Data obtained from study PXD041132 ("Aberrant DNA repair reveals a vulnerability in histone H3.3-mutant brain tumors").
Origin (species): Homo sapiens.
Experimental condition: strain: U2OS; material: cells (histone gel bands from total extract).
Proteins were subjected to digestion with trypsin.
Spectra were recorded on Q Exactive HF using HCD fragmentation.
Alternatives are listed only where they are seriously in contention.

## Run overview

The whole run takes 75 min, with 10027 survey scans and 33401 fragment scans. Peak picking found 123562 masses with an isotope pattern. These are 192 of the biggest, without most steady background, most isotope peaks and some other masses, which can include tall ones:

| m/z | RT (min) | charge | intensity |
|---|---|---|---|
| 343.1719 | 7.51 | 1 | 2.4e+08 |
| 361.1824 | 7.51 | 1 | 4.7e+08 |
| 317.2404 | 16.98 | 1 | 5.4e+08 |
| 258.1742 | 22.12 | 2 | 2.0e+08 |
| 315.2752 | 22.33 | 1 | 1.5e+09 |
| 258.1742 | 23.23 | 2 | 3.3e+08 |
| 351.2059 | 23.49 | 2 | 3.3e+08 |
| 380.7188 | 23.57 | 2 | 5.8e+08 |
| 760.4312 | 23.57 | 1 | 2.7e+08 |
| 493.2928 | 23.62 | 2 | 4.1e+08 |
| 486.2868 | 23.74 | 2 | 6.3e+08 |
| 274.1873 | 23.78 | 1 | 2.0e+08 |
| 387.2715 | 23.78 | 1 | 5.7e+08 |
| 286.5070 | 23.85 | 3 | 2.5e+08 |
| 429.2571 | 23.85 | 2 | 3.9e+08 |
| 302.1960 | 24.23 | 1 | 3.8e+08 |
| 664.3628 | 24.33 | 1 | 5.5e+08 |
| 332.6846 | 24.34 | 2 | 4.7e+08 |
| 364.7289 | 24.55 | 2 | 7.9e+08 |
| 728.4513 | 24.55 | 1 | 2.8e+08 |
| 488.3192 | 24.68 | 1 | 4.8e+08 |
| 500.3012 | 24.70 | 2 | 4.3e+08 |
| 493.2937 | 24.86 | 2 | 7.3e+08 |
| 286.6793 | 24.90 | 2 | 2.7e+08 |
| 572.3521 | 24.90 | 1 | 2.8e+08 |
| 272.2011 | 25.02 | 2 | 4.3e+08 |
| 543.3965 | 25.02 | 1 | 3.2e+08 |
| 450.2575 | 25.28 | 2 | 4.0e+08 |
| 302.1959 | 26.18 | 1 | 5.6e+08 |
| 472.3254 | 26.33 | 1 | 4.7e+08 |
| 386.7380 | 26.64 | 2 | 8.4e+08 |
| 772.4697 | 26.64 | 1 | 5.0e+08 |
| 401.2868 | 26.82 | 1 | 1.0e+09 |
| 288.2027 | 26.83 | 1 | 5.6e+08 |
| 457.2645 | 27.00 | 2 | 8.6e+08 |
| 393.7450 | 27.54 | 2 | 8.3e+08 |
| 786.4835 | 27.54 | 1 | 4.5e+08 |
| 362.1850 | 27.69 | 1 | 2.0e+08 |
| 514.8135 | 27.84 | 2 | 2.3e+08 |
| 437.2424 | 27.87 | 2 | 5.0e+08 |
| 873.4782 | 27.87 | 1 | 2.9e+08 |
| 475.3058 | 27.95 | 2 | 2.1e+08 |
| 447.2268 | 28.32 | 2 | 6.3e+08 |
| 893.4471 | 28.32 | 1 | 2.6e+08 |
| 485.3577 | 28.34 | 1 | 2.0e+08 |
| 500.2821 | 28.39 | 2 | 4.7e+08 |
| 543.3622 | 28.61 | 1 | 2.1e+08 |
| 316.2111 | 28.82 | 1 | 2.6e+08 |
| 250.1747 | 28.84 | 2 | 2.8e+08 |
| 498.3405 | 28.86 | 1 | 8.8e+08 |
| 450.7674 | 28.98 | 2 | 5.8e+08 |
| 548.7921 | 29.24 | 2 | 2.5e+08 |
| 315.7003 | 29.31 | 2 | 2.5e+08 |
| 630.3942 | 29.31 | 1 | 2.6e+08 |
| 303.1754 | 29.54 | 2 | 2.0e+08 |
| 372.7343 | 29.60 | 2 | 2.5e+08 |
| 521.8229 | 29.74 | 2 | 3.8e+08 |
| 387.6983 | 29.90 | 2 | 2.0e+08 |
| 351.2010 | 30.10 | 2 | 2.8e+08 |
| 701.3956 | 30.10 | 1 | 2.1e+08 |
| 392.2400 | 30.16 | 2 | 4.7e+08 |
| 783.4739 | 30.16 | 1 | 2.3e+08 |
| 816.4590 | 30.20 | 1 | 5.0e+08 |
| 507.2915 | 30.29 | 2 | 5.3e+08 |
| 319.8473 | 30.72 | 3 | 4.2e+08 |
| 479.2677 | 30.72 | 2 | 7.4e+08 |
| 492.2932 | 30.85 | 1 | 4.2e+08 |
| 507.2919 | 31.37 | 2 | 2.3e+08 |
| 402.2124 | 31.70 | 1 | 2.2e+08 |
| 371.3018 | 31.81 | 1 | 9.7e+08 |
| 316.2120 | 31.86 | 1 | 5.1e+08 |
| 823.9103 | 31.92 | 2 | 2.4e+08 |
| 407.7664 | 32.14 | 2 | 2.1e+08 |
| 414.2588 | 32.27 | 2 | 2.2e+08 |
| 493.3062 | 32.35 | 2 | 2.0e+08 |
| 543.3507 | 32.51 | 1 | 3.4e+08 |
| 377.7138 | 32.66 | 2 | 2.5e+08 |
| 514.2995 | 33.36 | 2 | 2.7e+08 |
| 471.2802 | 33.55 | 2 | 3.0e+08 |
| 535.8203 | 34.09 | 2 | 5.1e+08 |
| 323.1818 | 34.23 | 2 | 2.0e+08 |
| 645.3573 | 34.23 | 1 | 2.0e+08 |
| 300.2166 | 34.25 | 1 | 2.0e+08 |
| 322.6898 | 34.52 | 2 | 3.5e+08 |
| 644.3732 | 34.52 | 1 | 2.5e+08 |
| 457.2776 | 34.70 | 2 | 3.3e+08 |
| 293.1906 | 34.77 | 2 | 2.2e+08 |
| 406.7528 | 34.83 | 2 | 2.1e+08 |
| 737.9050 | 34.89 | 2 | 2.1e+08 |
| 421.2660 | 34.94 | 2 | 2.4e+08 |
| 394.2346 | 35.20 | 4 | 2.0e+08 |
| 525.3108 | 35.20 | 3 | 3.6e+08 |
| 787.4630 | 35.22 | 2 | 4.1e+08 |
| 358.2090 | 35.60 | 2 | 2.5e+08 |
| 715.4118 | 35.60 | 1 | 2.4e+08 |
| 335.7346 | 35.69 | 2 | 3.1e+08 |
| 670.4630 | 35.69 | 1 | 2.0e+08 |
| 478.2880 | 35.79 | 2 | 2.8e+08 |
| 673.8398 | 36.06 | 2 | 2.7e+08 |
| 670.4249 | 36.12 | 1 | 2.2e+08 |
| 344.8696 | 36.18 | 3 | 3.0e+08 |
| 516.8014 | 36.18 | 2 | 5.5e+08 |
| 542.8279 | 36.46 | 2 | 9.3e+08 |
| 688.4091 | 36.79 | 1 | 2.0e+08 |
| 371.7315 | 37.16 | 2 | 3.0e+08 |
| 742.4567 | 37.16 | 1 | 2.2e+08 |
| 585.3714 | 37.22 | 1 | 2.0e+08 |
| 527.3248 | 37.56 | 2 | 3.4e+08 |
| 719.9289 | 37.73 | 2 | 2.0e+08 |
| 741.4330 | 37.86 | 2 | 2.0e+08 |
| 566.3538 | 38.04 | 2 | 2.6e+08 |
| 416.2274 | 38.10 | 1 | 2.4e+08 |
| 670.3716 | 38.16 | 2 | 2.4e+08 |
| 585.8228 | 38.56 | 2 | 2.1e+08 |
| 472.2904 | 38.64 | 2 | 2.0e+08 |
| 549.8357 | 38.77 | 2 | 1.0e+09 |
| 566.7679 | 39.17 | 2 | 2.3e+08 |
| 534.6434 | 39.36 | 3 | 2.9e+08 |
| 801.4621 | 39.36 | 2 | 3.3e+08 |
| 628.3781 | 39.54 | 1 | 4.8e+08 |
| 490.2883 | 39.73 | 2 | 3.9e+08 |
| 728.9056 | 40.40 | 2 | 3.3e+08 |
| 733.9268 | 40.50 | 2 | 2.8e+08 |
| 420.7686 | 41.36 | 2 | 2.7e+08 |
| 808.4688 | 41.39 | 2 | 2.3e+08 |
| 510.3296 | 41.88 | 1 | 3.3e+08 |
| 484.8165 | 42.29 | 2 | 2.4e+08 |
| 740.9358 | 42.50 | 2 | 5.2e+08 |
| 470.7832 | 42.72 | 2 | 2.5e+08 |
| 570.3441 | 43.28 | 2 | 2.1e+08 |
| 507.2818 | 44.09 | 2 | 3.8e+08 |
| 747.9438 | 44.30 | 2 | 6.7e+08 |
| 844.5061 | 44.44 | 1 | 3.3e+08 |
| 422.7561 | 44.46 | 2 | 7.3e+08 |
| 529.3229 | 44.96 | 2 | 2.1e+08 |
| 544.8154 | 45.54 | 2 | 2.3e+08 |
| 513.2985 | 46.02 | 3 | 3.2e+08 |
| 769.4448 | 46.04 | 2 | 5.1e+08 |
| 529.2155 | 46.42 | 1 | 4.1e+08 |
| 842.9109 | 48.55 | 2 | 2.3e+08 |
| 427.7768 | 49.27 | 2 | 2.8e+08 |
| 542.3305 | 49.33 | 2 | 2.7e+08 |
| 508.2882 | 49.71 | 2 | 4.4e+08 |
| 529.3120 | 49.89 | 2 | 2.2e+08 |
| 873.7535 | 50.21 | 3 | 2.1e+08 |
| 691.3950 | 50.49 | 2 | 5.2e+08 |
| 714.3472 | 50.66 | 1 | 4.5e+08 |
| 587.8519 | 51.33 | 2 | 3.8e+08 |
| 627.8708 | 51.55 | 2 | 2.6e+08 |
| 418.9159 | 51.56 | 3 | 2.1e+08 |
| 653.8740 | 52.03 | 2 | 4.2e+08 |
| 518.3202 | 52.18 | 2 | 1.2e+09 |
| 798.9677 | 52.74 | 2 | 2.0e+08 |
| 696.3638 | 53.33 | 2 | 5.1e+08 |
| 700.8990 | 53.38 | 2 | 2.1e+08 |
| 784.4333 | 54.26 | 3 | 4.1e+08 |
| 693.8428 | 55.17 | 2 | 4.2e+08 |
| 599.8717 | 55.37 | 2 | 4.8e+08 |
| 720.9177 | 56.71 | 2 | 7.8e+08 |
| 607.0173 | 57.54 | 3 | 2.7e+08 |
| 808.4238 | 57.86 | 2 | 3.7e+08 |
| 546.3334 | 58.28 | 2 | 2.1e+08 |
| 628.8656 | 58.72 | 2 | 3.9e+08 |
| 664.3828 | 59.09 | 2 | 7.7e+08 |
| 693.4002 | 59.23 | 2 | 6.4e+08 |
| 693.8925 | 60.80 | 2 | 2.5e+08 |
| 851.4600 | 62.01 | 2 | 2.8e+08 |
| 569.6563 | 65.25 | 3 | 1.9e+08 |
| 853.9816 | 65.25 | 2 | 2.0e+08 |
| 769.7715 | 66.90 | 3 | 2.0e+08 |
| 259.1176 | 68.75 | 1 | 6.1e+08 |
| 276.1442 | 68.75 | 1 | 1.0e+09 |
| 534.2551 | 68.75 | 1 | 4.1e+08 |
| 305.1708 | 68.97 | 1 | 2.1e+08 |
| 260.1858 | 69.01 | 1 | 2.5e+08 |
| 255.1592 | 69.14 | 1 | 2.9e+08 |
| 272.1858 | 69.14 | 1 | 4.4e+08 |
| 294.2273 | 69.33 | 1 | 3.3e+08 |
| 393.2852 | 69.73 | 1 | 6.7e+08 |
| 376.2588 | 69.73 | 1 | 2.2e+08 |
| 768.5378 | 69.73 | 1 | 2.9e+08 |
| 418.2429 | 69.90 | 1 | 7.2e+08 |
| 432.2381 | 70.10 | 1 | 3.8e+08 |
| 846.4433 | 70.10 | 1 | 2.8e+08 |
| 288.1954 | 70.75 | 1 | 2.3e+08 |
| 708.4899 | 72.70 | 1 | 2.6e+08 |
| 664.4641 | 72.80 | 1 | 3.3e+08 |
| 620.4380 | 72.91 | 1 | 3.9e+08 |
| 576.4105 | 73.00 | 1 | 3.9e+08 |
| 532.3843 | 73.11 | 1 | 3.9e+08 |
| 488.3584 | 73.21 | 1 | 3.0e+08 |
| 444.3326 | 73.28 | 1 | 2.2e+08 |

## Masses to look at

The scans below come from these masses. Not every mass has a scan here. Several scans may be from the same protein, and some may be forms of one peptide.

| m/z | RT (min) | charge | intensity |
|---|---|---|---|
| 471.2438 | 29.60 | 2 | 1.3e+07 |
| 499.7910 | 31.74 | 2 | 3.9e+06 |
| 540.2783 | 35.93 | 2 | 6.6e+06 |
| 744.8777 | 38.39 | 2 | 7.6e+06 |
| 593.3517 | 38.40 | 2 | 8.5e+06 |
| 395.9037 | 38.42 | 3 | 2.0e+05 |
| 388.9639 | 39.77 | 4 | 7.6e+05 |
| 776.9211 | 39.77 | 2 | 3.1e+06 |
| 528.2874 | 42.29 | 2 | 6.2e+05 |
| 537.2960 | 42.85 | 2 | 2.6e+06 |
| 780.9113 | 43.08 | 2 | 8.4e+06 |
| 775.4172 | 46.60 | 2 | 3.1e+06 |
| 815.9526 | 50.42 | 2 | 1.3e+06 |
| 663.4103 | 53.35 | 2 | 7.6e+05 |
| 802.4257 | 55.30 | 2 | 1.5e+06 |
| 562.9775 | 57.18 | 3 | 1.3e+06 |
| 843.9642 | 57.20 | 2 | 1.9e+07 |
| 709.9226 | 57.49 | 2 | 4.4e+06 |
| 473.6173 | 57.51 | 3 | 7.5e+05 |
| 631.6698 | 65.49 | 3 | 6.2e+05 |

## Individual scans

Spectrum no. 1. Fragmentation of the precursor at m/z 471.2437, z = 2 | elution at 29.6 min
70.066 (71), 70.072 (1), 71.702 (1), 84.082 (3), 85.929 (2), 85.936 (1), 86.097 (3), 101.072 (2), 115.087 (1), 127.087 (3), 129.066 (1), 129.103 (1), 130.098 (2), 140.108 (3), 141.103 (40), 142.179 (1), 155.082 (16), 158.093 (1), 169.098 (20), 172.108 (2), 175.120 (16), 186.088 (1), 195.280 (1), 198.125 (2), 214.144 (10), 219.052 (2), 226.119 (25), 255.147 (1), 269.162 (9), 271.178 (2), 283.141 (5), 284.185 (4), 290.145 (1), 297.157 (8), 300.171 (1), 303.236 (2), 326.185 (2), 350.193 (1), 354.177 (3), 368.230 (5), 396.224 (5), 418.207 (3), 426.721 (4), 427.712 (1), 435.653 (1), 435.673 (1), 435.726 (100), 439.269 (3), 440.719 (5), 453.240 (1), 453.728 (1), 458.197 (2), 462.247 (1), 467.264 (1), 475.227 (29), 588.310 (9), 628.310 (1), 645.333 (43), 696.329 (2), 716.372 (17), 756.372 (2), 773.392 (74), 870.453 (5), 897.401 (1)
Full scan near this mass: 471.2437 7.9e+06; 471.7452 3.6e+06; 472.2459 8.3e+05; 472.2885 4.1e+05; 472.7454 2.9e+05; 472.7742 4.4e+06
Assigned peaks: 70.066 = imm. P, 86.097 = imm. L/I, 101.072 = imm. Q, 127.087 = int PG-CO, 129.066 = int GA, 141.103 = a2+, 155.082 = int PG, 158.093 = y1-NH3+, 169.098 = b2+, 175.120 = y1+, 186.088 = int GQ, 198.125 = a3+, 226.119 = b3+, 269.162 = a4+, 283.141 = int PGAG, 290.145 = y2+, 297.157 = b4+, 326.185 = a5+, 354.177 = b5+, 396.224 = int PGAGL, 418.207 = y3+, 426.721 = y9-H2O++, 435.726 = y9++, 439.269 = a6+, 458.197 = y4-NH3+, 467.264 = b6+, 475.227 = y4+, 588.310 = y5+, 628.310 = y6-NH3+, 645.333 = y6+, 716.372 = y7+, 756.372 = y8-NH3+, 773.392 = y8+, 870.453 = y9+
Putative IDs: {"APGAGLGQDR": "99%"}

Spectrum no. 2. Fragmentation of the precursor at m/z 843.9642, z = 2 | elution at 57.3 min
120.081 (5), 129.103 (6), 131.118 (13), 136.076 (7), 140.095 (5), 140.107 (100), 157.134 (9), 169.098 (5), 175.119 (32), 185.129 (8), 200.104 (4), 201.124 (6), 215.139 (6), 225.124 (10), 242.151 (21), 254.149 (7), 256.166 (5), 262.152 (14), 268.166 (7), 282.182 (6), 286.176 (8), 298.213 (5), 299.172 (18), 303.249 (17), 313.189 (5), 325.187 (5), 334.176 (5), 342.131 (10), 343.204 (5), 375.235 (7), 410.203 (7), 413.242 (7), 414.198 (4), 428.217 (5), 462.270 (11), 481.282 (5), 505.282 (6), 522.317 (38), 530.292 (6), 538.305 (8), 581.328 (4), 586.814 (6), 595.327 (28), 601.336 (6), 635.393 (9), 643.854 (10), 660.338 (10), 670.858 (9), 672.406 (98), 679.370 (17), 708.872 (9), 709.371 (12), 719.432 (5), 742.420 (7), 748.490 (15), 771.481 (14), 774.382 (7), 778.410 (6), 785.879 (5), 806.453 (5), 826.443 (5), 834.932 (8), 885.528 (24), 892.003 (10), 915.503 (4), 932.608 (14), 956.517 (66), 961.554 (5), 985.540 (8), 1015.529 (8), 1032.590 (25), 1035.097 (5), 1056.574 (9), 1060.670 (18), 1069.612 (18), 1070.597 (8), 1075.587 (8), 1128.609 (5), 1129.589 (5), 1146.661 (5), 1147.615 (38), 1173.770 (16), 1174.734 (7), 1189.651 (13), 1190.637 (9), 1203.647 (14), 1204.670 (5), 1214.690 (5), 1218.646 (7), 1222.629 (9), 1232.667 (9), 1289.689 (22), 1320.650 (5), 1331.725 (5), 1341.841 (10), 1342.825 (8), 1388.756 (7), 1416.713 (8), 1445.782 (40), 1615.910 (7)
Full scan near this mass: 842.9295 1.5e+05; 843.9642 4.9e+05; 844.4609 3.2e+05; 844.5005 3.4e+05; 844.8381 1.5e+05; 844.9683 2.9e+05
Assigned peaks: 120.081 = imm. F, 175.119 = y1+, 225.124 = b2-NH3+, 242.151 = b2+, 262.152 = y2+, 299.172 = b3+, 375.235 = y3+, 414.198 = int GGK(prop)D, 462.270 = y4+, 672.406 = y6+, 771.481 = y7+, 778.410 = y14-H2O++, 885.528 = y8+, 1015.529 = b9+, 1032.590 = y9+, 1147.615 = y10+, 1331.725 = y11+, 1388.756 = y12+, 1445.782 = y13+
Putative IDs: {"LQGGK(prop)DFNVPLSISR": "90%"}

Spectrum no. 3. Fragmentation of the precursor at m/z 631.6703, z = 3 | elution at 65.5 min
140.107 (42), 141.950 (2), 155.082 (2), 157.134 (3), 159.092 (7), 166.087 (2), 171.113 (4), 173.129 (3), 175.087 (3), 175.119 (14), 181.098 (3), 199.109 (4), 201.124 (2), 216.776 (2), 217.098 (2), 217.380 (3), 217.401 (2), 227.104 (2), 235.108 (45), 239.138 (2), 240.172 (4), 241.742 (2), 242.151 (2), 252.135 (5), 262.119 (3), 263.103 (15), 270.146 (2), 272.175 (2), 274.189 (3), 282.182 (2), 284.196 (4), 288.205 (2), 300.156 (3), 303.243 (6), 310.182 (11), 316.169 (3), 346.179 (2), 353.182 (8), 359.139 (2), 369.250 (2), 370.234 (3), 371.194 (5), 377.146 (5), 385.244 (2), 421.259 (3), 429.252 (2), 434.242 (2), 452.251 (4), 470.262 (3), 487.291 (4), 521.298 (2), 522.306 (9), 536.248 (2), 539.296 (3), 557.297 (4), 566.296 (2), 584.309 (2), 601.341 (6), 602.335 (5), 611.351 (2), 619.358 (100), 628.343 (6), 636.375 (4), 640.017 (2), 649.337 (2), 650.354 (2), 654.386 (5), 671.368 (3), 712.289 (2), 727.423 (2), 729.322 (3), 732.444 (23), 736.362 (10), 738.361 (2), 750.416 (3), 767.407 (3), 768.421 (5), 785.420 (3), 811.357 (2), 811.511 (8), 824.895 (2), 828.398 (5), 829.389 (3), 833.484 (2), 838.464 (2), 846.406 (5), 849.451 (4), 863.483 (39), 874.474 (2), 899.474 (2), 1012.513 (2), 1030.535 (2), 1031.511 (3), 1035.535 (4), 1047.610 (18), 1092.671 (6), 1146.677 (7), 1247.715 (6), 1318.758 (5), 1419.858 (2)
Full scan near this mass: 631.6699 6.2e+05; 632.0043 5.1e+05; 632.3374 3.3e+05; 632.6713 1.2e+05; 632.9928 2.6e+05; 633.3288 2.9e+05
Assigned peaks: 171.113 = int PT-CO, 173.129 = int TV-CO, 175.119 = y1+, 181.098 = int PT-H2O, 199.109 = int PT, 201.124 = int TV, 235.108 = a2+, 252.135 = int PTA-H2O, 262.119 = int FN, 263.103 = b2+, 270.146 = int PTA, 274.189 = y2+, 284.196 = int VK(prop), 310.182 = y5++, 316.169 = int K(prop)M, 346.179 = int PTF, 359.139 = b3-H2O+, 371.194 = int PTAT, 377.146 = b3+, 385.244 = int TVK(prop), 421.259 = y3+, 429.252 = int K(prop)ML, 470.262 = int PTATV, 522.306 = y4+, 601.341 = y5-H2O+, 602.335 = y5-NH3+, 619.358 = y5+, 654.386 = int PTATVK(prop), 729.322 = b7-H2O+, 732.444 = y6+, 750.416 = y13-NH3++, 828.398 = b8-H2O+, 846.406 = b8+, 863.483 = y7+, 1012.513 = b9-H2O+, 1030.535 = b9+, 1047.610 = y8+, 1146.677 = y9+, 1247.715 = y10+, 1318.758 = y11+
Putative IDs: {"DFNPTATVK(prop)MLPTFVR": "90%"}

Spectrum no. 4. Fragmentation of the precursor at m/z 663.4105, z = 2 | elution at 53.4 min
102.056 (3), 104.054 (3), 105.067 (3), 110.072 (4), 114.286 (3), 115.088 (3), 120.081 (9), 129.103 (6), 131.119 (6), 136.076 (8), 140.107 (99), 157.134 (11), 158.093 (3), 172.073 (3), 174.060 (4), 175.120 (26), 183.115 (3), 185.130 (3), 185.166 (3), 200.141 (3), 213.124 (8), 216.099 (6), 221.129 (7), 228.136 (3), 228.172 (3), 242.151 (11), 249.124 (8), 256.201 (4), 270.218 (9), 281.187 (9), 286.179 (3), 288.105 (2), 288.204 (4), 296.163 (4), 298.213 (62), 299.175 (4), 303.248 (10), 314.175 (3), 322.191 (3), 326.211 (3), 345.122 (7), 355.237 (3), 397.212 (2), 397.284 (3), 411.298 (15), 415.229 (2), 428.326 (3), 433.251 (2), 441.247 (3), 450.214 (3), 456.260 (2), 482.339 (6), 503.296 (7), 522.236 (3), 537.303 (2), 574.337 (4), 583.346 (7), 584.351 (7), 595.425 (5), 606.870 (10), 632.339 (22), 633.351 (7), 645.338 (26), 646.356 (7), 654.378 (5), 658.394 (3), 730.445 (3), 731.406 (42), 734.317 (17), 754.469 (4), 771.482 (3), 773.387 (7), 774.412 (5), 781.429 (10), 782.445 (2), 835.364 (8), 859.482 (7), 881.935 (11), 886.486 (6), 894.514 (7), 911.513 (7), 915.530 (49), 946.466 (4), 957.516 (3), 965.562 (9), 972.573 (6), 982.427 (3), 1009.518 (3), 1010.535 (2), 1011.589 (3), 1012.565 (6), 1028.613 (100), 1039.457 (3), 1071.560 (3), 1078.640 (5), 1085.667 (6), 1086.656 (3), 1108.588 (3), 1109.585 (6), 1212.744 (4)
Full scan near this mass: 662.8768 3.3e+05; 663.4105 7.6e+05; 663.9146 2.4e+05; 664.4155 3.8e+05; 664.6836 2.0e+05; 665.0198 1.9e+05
Assigned peaks: 102.056 = imm. E, 158.093 = y1-NH3+, 175.120 = y1+, 216.099 = int NT, 270.218 = a2+, 281.187 = b2-NH3+, 288.204 = y2+, 298.213 = b2+, 397.284 = int LK(prop)V, 411.298 = b3+, 482.339 = int K(prop)LK(prop), 503.296 = y4+, 595.425 = b4+, 606.870 = y9++, 632.339 = y5+, 731.406 = y6+, 915.530 = y7+, 1011.589 = y8-NH3+, 1028.613 = y8+, 1212.744 = y9+
Putative IDs: {"LK(prop)LK(prop)VENTIR": "90%"}

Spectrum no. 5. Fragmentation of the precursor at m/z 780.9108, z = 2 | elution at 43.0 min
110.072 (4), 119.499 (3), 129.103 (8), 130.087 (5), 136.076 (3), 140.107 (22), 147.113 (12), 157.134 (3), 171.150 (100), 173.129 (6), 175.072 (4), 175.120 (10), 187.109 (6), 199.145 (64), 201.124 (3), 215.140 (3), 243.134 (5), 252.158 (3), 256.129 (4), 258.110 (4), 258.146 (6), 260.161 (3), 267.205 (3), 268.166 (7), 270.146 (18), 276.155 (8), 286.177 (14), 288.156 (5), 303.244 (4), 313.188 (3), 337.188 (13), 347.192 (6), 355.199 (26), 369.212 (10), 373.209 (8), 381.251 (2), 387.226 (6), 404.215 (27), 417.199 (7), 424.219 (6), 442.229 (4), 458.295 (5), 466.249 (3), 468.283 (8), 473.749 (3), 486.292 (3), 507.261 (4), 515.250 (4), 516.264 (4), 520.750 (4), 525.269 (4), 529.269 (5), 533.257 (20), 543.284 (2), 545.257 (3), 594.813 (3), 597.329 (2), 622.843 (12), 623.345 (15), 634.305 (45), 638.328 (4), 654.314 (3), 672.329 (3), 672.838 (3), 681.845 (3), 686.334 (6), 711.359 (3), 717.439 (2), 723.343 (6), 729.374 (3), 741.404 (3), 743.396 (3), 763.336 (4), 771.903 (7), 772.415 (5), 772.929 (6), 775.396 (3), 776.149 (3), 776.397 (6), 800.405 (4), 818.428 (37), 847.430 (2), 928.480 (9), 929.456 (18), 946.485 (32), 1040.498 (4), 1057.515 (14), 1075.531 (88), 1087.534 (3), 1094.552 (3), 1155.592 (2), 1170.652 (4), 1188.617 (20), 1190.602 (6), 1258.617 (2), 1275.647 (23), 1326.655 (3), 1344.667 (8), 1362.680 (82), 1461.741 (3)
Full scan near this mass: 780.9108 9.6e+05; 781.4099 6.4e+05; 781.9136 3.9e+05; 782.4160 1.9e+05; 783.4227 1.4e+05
Assigned peaks: 129.103 = y1-H2O+, 130.087 = y1-NH3+, 147.113 = y1+, 171.150 = a2+, 173.129 = int SI-CO, 175.072 = int SS, 187.109 = int VS, 199.145 = b2+, 201.124 = int SI, 215.140 = int IE-CO, 243.134 = int IE, 258.110 = int EQ, 258.146 = y2-H2O+, 268.166 = b3-H2O+, 270.146 = int SSI-H2O, 276.155 = y2+, 286.177 = b3+, 288.156 = int SSI, 313.188 = int QK(prop), 347.192 = y3+, 355.199 = b4-H2O+, 373.209 = b4+, 387.226 = int VSSI, 404.215 = y4+, 417.199 = int SSIE, 424.219 = int EQK(prop)-H2O, 442.229 = int EQK(prop), 468.283 = b5-H2O+, 473.749 = y8++, 486.292 = b5+, 515.250 = y5-H2O+, 533.257 = y5+, 594.813 = y10++, 597.329 = b6-H2O+, 634.305 = y6+, 638.328 = y11++, 672.838 = y12-H2O++, 681.845 = y12++, 743.396 = b7+, 771.903 = precursor-H2O++, 818.428 = y7+, 928.480 = y8-H2O+, 929.456 = y8-NH3+, 946.485 = y8+, 1057.515 = y9-H2O+, 1075.531 = y9+, 1188.617 = y10+, 1258.617 = y11-NH3+, 1275.647 = y11+, 1344.667 = y12-H2O+, 1362.680 = y12+, 1461.741 = y13+
Putative IDs: {"VVSSIEQK(prop)TEGAEK": "90%"}

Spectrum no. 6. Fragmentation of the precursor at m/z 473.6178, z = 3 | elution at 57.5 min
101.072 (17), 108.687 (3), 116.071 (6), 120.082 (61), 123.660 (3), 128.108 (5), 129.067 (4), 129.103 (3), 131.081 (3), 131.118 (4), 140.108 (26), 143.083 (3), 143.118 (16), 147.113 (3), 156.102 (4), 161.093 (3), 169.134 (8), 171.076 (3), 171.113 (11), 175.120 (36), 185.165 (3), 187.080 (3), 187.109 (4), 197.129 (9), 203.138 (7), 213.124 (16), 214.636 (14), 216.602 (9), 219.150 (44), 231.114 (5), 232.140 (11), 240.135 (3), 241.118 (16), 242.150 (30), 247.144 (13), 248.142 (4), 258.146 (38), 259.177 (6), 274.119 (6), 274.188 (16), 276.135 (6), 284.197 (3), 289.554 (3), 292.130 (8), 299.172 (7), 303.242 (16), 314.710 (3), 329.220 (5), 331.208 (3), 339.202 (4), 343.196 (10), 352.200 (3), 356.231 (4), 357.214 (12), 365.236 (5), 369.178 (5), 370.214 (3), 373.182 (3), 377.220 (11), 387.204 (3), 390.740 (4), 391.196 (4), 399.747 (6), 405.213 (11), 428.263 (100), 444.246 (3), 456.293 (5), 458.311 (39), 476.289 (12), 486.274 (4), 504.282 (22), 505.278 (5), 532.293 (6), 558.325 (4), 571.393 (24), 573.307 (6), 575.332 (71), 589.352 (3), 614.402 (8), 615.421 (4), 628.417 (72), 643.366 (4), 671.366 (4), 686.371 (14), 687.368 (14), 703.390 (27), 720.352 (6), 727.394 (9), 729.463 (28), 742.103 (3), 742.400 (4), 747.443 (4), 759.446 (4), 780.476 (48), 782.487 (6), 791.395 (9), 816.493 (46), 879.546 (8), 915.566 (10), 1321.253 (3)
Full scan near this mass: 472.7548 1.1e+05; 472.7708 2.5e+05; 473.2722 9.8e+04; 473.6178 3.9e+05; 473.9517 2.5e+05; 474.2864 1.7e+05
Assigned peaks: 120.082 = imm. F, 175.120 = y1+, 219.150 = a2+, 240.135 = int SGL-H2O, 247.144 = b2+, 258.146 = int SGL, 274.119 = int FSG-H2O, 274.188 = y2+, 292.130 = int FSG, 314.710 = y5++, 356.231 = y6-H2O++, 357.214 = int SGLV, 365.236 = y6++, 373.182 = b4-H2O+, 391.196 = b4+, 399.747 = y7-H2O++, 405.213 = int FSGL, 458.311 = y3+, 476.289 = a5+, 486.274 = b5-H2O+, 504.282 = b5+, 571.393 = y4+, 628.417 = y5+, 729.463 = y6+, 816.493 = y7+, 915.566 = y8+
Putative IDs: {"VFSGLVSTGLK(prop)VR": "90%"}

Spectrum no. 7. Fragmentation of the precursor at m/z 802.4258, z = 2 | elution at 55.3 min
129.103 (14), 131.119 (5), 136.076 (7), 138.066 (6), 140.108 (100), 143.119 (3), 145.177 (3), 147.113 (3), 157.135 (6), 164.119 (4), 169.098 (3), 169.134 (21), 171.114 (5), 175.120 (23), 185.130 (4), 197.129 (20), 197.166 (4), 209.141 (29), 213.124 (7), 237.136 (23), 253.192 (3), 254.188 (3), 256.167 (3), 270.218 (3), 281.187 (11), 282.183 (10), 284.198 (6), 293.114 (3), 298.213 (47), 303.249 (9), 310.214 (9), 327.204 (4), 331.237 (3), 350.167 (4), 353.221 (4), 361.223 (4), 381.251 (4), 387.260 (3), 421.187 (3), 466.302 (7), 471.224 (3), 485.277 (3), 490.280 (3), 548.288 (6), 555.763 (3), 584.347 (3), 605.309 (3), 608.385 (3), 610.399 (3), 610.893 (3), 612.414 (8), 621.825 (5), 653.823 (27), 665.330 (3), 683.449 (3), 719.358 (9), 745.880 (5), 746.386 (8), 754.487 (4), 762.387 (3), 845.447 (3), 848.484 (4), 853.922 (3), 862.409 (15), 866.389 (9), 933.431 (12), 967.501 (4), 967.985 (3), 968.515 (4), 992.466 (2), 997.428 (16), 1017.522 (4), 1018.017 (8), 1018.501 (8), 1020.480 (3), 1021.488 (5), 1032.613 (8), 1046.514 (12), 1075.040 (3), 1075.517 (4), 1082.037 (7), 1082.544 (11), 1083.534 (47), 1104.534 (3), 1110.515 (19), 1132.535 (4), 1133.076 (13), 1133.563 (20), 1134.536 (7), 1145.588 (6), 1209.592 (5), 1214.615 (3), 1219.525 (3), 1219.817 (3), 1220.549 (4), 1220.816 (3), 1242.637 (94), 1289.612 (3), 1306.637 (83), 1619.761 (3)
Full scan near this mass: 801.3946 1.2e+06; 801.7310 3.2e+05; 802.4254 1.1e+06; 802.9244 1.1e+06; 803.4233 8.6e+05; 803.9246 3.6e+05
Assigned peaks: 175.120 = y1+, 270.218 = a2+, 281.187 = b2-NH3+, 298.213 = b2+, 310.214 = int PVL, 361.223 = b6-NH3++, 381.251 = int K(prop)PV, 421.187 = y3+, 555.763 = y8++, 605.309 = y4+, 621.825 = y10-CH4SO++, 653.823 = y10++, 719.358 = y5+, 745.880 = y11++, 746.386 = y11++ isotope, 866.389 = y6+, 933.431 = y7-CH4SO+, 997.428 = y7+, 1046.514 = y8-CH4SO+, 1110.515 = y8+, 1145.588 = y9-CH4SO+, 1209.592 = y9+, 1242.637 = y10-CH4SO+, 1289.612 = y10-NH3+, 1306.637 = y10+
Putative IDs: {"IK(prop)PVLMM(ox)NK(prop)MDR": "85%"}

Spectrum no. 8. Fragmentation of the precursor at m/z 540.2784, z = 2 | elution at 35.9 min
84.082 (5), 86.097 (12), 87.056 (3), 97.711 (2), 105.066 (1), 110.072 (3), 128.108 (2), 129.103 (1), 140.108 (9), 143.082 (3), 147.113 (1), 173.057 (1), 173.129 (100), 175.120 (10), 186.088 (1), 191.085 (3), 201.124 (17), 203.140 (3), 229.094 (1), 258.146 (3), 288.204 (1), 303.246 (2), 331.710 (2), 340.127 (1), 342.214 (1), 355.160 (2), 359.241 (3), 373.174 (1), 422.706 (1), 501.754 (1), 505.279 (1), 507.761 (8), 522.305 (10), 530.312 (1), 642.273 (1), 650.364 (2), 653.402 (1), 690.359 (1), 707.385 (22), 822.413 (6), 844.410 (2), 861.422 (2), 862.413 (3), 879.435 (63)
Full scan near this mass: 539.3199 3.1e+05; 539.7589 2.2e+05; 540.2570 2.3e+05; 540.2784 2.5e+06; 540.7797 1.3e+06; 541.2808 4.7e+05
Assigned peaks: 86.097 = imm. L/I, 173.057 = int GD, 173.129 = a2+, 175.120 = y1+, 186.088 = int GQ, 201.124 = b2+, 258.146 = b3+, 342.214 = y2-NH3+, 355.160 = b4-H2O+, 359.241 = y2+, 373.174 = b4+, 505.279 = y3-NH3+, 522.305 = y3+, 650.364 = y4+, 690.359 = y5-NH3+, 707.385 = y5+, 822.413 = y6+, 861.422 = y7-H2O+, 862.413 = y7-NH3+, 879.435 = y7+
Putative IDs: {"SIGDGQYK(prop)R": "90%"}

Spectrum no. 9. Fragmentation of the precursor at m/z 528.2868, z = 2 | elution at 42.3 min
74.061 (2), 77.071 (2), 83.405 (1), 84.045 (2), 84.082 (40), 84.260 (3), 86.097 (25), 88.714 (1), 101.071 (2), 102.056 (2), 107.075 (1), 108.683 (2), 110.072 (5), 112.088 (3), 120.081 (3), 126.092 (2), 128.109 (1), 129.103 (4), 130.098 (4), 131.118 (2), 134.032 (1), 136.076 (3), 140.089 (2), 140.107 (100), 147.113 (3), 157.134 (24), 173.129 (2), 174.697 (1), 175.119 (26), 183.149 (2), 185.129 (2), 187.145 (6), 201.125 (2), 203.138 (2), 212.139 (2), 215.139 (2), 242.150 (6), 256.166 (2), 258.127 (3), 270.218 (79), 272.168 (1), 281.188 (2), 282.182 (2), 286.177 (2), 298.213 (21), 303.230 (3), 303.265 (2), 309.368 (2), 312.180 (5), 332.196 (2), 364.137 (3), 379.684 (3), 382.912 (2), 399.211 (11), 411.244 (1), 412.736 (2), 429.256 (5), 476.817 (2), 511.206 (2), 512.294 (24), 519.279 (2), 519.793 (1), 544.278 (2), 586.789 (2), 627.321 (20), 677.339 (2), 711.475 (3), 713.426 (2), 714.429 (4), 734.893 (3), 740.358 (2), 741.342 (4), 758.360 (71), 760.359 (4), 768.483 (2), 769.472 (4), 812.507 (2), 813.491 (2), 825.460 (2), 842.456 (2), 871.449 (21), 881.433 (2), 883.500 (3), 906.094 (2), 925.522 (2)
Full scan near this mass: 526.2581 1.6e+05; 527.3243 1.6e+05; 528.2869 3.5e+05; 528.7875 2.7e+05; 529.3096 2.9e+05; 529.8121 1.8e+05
Assigned peaks: 86.097 = imm. L/I, 110.072 = imm. H, 112.088 = imm. R-NH3, 157.134 = a1+, 173.129 = int LS-CO, 175.119 = y1+, 201.125 = int LS, 270.218 = a2+, 281.188 = b2-NH3+, 298.213 = b2+, 312.180 = y2+, 379.684 = y6++, 399.211 = y3+, 411.244 = b3-H2O+, 429.256 = b3+, 512.294 = y4+, 519.279 = precursor-H2O++, 544.278 = b4+, 627.321 = y5+, 740.358 = y6-H2O+, 741.342 = y6-NH3+, 758.360 = y6+, 871.449 = y7+
Putative IDs: {"K(prop)LMDLSHR": "90%"}

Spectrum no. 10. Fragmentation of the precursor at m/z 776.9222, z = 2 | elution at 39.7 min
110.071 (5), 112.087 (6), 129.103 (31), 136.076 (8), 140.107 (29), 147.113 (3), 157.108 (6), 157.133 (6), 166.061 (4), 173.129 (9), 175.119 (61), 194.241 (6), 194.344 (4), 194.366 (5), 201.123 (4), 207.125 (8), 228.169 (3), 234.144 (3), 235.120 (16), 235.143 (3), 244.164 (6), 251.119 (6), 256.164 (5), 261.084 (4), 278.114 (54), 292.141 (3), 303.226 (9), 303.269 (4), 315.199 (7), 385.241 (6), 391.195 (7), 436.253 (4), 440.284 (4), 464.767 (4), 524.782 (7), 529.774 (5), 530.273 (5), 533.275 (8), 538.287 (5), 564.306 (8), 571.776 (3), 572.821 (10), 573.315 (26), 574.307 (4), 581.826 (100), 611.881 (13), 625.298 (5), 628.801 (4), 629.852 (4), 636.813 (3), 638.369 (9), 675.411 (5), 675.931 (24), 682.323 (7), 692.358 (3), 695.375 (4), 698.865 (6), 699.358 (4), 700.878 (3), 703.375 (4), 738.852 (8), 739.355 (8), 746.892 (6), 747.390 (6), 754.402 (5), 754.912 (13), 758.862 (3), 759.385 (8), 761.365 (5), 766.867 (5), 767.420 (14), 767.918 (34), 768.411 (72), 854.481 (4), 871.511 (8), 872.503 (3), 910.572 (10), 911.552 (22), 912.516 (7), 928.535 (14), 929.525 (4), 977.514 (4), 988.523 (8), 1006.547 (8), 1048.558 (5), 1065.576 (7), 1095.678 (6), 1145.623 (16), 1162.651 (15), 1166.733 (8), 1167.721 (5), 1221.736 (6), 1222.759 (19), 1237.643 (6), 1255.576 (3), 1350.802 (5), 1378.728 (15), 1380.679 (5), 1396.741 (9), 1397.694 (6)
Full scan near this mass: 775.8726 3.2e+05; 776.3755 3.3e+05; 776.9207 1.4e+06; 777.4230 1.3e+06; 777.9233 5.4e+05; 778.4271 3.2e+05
Assigned peaks: 110.071 = imm. H, 112.087 = imm. R-NH3, 136.076 = imm. Y, 157.108 = y1-H2O+, 175.119 = y1+, 207.125 = int PH-CO, 235.120 = int PH, 256.164 = int VVG, 261.084 = b2-NH3+, 278.114 = b2+, 292.141 = int PHG, 391.195 = b3+, 436.253 = y8++, 464.767 = y9++, 524.782 = y10-NH3++, 572.821 = y11-H2O++, 573.315 = y11-NH3++, 581.826 = y11++, 625.298 = b5+, 629.852 = y12-NH3++, 638.369 = y12++, 682.323 = b6+, 695.375 = y13++, 761.365 = b7-H2O+, 767.918 = precursor-H2O++, 768.411 = precursor-NH3++, 854.481 = y8-NH3+, 871.511 = y8+, 928.535 = y9+, 977.514 = b9+, 1048.558 = y10-NH3+, 1065.576 = y10+, 1145.623 = y11-NH3+, 1162.651 = y11+, 1378.728 = b13+
Putative IDs: {"YNIPHGPVVGSTRR": "99%"}

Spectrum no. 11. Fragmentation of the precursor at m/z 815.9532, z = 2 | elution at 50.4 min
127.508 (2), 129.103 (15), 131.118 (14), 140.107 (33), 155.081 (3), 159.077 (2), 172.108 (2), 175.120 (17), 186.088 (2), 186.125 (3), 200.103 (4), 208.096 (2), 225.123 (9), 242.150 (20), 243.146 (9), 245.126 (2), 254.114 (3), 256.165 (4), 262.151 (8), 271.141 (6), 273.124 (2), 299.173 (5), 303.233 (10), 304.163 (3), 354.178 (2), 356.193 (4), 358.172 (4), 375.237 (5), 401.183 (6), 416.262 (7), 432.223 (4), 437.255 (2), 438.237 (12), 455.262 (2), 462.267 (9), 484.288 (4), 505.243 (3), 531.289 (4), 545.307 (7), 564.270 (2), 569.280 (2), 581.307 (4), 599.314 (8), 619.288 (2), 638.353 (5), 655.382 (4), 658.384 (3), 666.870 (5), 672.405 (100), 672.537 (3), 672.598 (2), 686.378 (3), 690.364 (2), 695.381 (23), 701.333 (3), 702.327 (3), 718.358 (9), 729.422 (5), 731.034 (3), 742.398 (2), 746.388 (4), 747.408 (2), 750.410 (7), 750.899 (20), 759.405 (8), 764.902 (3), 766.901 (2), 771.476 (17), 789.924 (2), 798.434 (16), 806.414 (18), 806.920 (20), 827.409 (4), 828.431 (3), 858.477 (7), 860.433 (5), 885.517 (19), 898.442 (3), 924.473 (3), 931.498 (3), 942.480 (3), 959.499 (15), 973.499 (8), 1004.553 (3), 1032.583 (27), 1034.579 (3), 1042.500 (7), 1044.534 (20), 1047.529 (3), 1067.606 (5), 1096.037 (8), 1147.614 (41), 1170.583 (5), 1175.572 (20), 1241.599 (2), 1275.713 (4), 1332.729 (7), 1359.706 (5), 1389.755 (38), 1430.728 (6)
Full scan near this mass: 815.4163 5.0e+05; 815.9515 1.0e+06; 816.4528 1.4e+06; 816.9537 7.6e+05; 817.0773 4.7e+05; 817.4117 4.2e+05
Relative to scan 2, this peptide measures about 56.02 Da lighter. Recurring here: that scan's y2+, y3+, y4+, y6+, y7+, y8+, y9+ and y10+. Shifted by that mass: scan 2's b9+ to 959.499, y11+ to 1275.713, y12+ to 1332.729, y13+ to 1389.755.
Assigned peaks: 175.120 = y1+, 186.088 = int QG, 186.125 = int GK, 225.123 = b2-NH3+, 242.150 = b2+, 243.146 = int GGK, 245.126 = y2-NH3+, 262.151 = y2+, 299.173 = b3+, 356.193 = b4+, 358.172 = int GGKD, 375.237 = y3+, 462.267 = y4+, 484.288 = b5+, 505.243 = int KDFN, 581.307 = b6-H2O+, 599.314 = b6+, 638.353 = y11++, 655.382 = y6-NH3+, 666.870 = y12++, 672.405 = y6+, 686.378 = y13-H2O++, 695.381 = y13++, 746.388 = b7+, 750.410 = y14-H2O++, 750.899 = y14-NH3++, 759.405 = y14++, 771.476 = y7+, 860.433 = b8+, 885.517 = y8+, 931.498 = a9+, 942.480 = b9-NH3+, 959.499 = b9+, 1032.583 = y9+, 1147.614 = y10+, 1275.713 = y11+, 1332.729 = y12+, 1389.755 = y13+
Putative IDs: {"LQGGKDFNVPLSISR": "99%"}

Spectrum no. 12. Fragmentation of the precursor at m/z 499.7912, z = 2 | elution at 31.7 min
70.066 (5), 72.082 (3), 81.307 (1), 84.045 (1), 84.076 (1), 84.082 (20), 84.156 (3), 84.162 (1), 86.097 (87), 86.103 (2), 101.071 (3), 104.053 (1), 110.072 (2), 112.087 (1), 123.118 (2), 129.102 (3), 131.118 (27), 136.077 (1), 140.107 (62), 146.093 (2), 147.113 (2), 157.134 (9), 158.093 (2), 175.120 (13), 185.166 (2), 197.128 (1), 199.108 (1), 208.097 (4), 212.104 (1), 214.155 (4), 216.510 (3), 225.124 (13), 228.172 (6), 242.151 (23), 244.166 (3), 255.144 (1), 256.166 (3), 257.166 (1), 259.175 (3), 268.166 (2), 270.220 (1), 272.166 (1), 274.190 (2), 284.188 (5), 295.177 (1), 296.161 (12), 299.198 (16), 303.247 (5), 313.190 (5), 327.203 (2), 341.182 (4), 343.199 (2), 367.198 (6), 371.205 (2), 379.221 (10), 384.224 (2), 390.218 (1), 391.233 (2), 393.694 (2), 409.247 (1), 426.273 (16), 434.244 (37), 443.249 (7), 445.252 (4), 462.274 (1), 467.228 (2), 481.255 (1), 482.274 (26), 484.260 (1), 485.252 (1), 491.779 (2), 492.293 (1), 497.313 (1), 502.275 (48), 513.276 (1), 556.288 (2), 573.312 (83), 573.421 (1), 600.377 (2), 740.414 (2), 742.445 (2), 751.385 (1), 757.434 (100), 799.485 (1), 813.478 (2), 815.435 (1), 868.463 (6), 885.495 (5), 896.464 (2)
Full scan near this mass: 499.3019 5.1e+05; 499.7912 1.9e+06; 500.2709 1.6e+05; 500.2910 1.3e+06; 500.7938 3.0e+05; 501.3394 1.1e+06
Assigned peaks: 72.082 = imm. V, 84.045 = imm. Q-NH3, 86.097 = imm. L/I, 101.071 = imm. Q, 112.087 = imm. R-NH3, 158.093 = y1-NH3+, 175.120 = y1+, 214.155 = a2+, 225.124 = b2-NH3+, 228.172 = int K(prop)A-CO, 242.151 = b2+, 256.166 = int K(prop)A, 274.190 = y2+, 313.190 = int QK(prop), 371.205 = y3-NH3+, 379.221 = y7++, 384.224 = int QK(prop)A, 409.247 = b3-NH3+, 426.273 = b3+, 443.249 = y8++, 445.252 = y4+, 485.252 = y5-NH3+, 497.313 = b4+, 502.275 = y5+, 556.288 = y6-NH3+, 573.312 = y6+, 740.414 = y7-NH3+, 757.434 = y7+, 868.463 = y8-NH3+, 885.495 = y8+
Putative IDs: {"IQK(prop)AGGNVR": "90%"}

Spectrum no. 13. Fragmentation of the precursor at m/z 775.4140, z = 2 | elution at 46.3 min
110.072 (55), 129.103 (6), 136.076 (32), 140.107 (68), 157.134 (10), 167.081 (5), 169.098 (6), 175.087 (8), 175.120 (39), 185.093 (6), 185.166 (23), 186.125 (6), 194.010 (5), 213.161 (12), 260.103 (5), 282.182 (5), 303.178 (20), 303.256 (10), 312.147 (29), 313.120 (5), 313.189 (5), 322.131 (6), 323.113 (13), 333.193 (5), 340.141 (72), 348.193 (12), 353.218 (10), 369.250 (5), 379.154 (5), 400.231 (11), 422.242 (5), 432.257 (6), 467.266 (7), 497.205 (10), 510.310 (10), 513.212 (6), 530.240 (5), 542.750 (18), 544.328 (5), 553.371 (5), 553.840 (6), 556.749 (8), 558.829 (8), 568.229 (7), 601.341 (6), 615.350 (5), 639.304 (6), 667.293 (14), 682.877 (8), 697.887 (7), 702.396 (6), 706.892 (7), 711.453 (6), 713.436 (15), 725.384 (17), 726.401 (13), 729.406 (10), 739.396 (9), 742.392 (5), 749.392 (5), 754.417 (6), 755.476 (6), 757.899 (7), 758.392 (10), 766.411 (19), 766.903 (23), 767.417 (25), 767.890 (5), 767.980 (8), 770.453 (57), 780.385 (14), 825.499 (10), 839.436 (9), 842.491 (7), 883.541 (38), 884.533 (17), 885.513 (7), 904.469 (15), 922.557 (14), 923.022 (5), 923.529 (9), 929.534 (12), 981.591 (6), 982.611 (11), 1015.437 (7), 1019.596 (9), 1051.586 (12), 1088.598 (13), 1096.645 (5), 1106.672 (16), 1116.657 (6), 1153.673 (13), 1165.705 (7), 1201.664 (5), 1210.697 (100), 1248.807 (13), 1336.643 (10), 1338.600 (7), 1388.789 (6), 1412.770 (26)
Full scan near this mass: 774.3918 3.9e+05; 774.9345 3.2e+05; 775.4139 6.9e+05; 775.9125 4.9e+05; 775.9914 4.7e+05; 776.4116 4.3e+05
Assigned peaks: 136.076 = imm. Y, 175.120 = y1+, 185.166 = a2+, 213.161 = b2+, 303.178 = y2+, 544.328 = y4+, 615.350 = y5+, 729.406 = y6+, 842.491 = y7+, 929.534 = y8+, 1336.643 = y11+
Putative IDs: {"LVDEYSLNAGK(prop)QR as its M+1 isotope": "40%"}

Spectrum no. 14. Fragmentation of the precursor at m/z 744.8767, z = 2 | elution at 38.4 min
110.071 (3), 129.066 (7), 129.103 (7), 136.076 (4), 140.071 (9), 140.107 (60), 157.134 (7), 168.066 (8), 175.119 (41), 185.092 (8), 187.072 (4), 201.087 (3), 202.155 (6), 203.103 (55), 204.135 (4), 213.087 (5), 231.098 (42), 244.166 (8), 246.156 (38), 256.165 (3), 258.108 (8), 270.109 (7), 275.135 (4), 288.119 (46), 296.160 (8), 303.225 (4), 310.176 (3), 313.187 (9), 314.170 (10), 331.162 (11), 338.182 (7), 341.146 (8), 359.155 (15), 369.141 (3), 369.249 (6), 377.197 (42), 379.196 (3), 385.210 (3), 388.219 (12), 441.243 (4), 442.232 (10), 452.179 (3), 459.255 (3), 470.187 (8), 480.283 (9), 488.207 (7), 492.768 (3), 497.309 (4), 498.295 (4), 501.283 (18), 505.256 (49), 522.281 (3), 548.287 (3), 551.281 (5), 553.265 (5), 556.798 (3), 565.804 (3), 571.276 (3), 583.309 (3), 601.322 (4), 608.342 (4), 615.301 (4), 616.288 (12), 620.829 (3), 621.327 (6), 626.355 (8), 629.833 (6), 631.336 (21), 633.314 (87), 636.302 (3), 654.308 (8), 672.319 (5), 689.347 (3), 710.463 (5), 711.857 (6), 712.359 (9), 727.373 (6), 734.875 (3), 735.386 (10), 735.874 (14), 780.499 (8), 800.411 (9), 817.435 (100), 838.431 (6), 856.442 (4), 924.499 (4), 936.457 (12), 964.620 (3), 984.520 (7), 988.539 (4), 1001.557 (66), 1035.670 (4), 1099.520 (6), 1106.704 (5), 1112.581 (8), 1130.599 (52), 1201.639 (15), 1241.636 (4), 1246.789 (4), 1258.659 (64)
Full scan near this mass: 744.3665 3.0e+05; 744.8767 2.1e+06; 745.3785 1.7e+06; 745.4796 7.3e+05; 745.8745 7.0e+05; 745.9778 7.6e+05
Assigned peaks: 129.066 = int GA, 175.119 = y1+, 187.072 = int EG, 201.087 = int AE, 203.103 = a2+, 213.087 = b2-H2O+, 231.098 = b2+, 246.156 = y2+, 258.108 = int EGA, 270.109 = b3-H2O+, 288.119 = b3+, 296.160 = int EK(prop)-H2O, 313.187 = int K(prop)Q, 314.170 = int EK(prop), 331.162 = a4+, 341.146 = b4-H2O+, 359.155 = b4+, 369.249 = int K(prop)K(prop), 377.197 = y3+, 385.210 = int AEK(prop), 441.243 = int K(prop)QQ, 442.232 = int GAEK(prop), 470.187 = b5-H2O+, 480.283 = int EK(prop)K(prop)-H2O, 492.768 = y7-NH3++, 497.309 = int K(prop)K(prop)Q, 498.295 = int EK(prop)K(prop), 501.283 = y7++, 505.256 = y4+, 556.798 = y8-H2O++, 565.804 = y8++, 601.322 = y9++, 616.288 = y5-NH3+, 620.829 = y10-H2O++, 626.355 = int EK(prop)K(prop)Q, 629.833 = y10++, 633.314 = y5+, 654.308 = b6-H2O+, 672.319 = b6+, 735.874 = precursor-H2O++, 800.411 = y6-NH3+, 817.435 = y6+, 838.431 = b7-H2O+, 856.442 = b7+, 1001.557 = y7+, 1112.581 = y8-H2O+, 1130.599 = y8+, 1201.639 = y9+, 1241.636 = y10-NH3+, 1258.659 = y10+
Putative IDs: {"TEGAEK(prop)K(prop)QQMAR": "90%"}

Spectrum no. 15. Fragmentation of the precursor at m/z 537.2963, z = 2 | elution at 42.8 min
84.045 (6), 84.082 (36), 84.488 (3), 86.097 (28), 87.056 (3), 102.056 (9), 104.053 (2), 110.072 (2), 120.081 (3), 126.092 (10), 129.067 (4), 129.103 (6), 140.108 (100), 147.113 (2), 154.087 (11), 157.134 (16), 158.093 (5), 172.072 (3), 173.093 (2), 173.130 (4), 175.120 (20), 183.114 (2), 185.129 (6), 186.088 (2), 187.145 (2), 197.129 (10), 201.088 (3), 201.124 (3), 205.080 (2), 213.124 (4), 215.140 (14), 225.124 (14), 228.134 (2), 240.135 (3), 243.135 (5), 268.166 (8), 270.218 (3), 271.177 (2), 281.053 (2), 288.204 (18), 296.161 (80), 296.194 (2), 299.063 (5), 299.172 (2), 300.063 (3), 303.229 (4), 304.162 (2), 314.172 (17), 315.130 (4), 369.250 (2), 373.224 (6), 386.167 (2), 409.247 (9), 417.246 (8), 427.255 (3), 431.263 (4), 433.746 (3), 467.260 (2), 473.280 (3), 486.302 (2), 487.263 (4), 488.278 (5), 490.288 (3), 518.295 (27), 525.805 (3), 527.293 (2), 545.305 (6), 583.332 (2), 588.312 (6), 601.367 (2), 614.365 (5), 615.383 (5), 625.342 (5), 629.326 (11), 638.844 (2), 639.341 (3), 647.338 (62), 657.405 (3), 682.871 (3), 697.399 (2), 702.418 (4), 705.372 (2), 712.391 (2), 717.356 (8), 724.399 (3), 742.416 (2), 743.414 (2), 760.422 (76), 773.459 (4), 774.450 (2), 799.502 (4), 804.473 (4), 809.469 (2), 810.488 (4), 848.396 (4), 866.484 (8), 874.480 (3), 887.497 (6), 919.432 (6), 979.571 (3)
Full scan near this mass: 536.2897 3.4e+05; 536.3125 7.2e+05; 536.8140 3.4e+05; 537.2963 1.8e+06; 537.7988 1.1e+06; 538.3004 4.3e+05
Assigned peaks: 84.045 = imm. E-H2O, 86.097 = imm. L/I, 102.056 = a1+, 158.093 = y1-NH3+, 175.120 = y1+, 215.140 = int IE-CO, 225.124 = int IE-H2O, 243.135 = int IE, 271.177 = y2-NH3+, 288.204 = y2+, 296.161 = b2-H2O+, 314.172 = b2+, 409.247 = b3-H2O+, 417.246 = y3+, 427.255 = b3+, 518.295 = y4+, 629.326 = y5-H2O+, 639.341 = b5-H2O+, 647.338 = y5+, 742.416 = y6-H2O+, 760.422 = y6+
Putative IDs: {"EK(prop)IETELR": "90%"}

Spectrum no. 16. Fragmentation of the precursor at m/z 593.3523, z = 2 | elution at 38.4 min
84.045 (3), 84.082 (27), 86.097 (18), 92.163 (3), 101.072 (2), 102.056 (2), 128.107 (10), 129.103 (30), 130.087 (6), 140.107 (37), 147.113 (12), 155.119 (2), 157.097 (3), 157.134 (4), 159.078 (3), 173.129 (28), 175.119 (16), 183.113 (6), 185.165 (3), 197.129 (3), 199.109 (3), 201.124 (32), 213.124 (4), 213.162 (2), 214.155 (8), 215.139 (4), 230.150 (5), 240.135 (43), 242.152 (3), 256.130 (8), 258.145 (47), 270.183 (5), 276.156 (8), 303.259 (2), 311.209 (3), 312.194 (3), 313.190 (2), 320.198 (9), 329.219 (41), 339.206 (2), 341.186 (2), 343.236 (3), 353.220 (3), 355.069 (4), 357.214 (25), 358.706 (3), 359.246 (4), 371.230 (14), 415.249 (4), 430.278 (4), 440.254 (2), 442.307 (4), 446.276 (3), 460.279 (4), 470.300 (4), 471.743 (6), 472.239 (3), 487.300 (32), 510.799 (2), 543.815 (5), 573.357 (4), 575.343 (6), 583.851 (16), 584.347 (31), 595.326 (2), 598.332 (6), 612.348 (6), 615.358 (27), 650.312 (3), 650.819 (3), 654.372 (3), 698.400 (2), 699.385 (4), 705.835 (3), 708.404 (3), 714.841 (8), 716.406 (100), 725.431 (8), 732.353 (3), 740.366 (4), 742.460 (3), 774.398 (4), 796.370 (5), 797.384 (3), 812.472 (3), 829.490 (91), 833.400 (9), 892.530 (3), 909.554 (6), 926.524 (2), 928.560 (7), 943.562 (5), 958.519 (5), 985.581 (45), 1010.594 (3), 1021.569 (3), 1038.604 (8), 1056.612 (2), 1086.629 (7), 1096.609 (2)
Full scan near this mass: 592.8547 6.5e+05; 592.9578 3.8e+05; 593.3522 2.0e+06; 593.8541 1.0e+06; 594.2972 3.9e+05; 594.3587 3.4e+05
Assigned peaks: 84.045 = imm. Q-NH3, 86.097 = imm. L/I, 101.072 = imm. Q, 129.103 = int GV-CO, 157.097 = int GV, 159.078 = int TG, 173.129 = a2+, 175.119 = y1+, 183.113 = b2-H2O+, 185.165 = int VI-CO, 197.129 = int IT-H2O, 201.124 = b2+, 213.162 = int VI, 215.139 = int IT, 230.150 = a3+, 240.135 = b3-H2O+, 258.145 = b3+, 270.183 = int GVI, 313.190 = int GAK(prop), 329.219 = a4+, 339.206 = b4-H2O+, 357.214 = b4+, 358.706 = y6++, 371.230 = int TGVI, 415.249 = y7++, 430.278 = y3+, 442.307 = a5+, 470.300 = b5+, 487.300 = y4+, 543.815 = y10++, 584.347 = precursor-H2O++, 598.332 = y5-NH3+, 615.358 = y5+, 698.400 = y6-H2O+, 699.385 = y6-NH3+, 716.406 = y6+, 812.472 = y7-NH3+, 829.490 = y7+, 928.560 = y8+, 985.581 = y9+, 1086.629 = y10+
Putative IDs: {"VTGVITQGAK(prop)R": "90%"}

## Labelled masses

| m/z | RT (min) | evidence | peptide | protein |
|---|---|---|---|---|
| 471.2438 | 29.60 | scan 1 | APGAGLGQDR | EMD |
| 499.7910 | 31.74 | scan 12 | IQK(prop)AGGNVR | ILKAP |
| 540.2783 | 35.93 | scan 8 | SIGDGQYK(prop)R | ILKAP |
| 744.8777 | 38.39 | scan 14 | TEGAEK(prop)K(prop)QQMAR | YWHAZ |
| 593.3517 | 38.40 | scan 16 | VTGVITQGAK(prop)R | EDIL3 |
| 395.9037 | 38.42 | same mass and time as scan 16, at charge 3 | VTGVITQGAK(prop)R | EDIL3 |
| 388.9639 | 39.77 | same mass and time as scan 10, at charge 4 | YNIPHGPVVGSTRR | EMD |
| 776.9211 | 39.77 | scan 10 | YNIPHGPVVGSTRR | EMD |
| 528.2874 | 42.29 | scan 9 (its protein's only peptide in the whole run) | K(prop)LMDLSHR | NUP54 (rests on one peptide) |
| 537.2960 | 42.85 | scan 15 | EK(prop)IETELR | YWHAZ |
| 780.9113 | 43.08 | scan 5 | VVSSIEQK(prop)TEGAEK | YWHAZ |
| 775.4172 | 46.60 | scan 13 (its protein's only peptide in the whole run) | LVDEYSLNAGK(prop)QR as its M+1 isotope (only a guess) | HK1, if the peptide is right (rests on one peptide) |
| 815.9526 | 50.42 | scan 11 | LQGGKDFNVPLSISR | PDLIM7 |
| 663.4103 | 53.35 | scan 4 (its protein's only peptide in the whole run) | LK(prop)LK(prop)VENTIR | LEO1 (rests on one peptide) |
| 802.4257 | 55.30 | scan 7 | IK(prop)PVLMM(ox)NK(prop)MDR | EEF2 |
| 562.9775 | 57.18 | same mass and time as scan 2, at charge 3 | LQGGK(prop)DFNVPLSISR | PDLIM7 |
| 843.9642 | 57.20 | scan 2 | LQGGK(prop)DFNVPLSISR | PDLIM7 |
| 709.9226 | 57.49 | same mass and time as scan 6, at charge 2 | VFSGLVSTGLK(prop)VR | EEF2 |
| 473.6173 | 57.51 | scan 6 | VFSGLVSTGLK(prop)VR | EEF2 |
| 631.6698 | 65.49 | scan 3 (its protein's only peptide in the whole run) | DFNPTATVK(prop)MLPTFVR | HK1 (rests on one peptide) |

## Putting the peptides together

- Scans 1 and 10: 2 peptides of Emerin (EMD, P50402). These scans cover residues 19-32 and 212-221 of its 254 residues.
- Scans 5, 14 and 15: 3 peptides of 14-3-3 protein zeta/delta (YWHAZ, P63104). These scans cover residues 61-80 and 84-91 of its 245 residues.
- Scans 6 and 7: 2 peptides of Elongation factor 2 (EEF2, P13639). These scans cover residues 151-162 and 416-428 of its 858 residues.
- Scans 8 and 12: 2 peptides of Integrin-linked kinase-associated serine/threonine phosphatase 2C (ILKAP, Q9H0C8). These scans cover residues 271-279 and 292-300 of its 392 residues.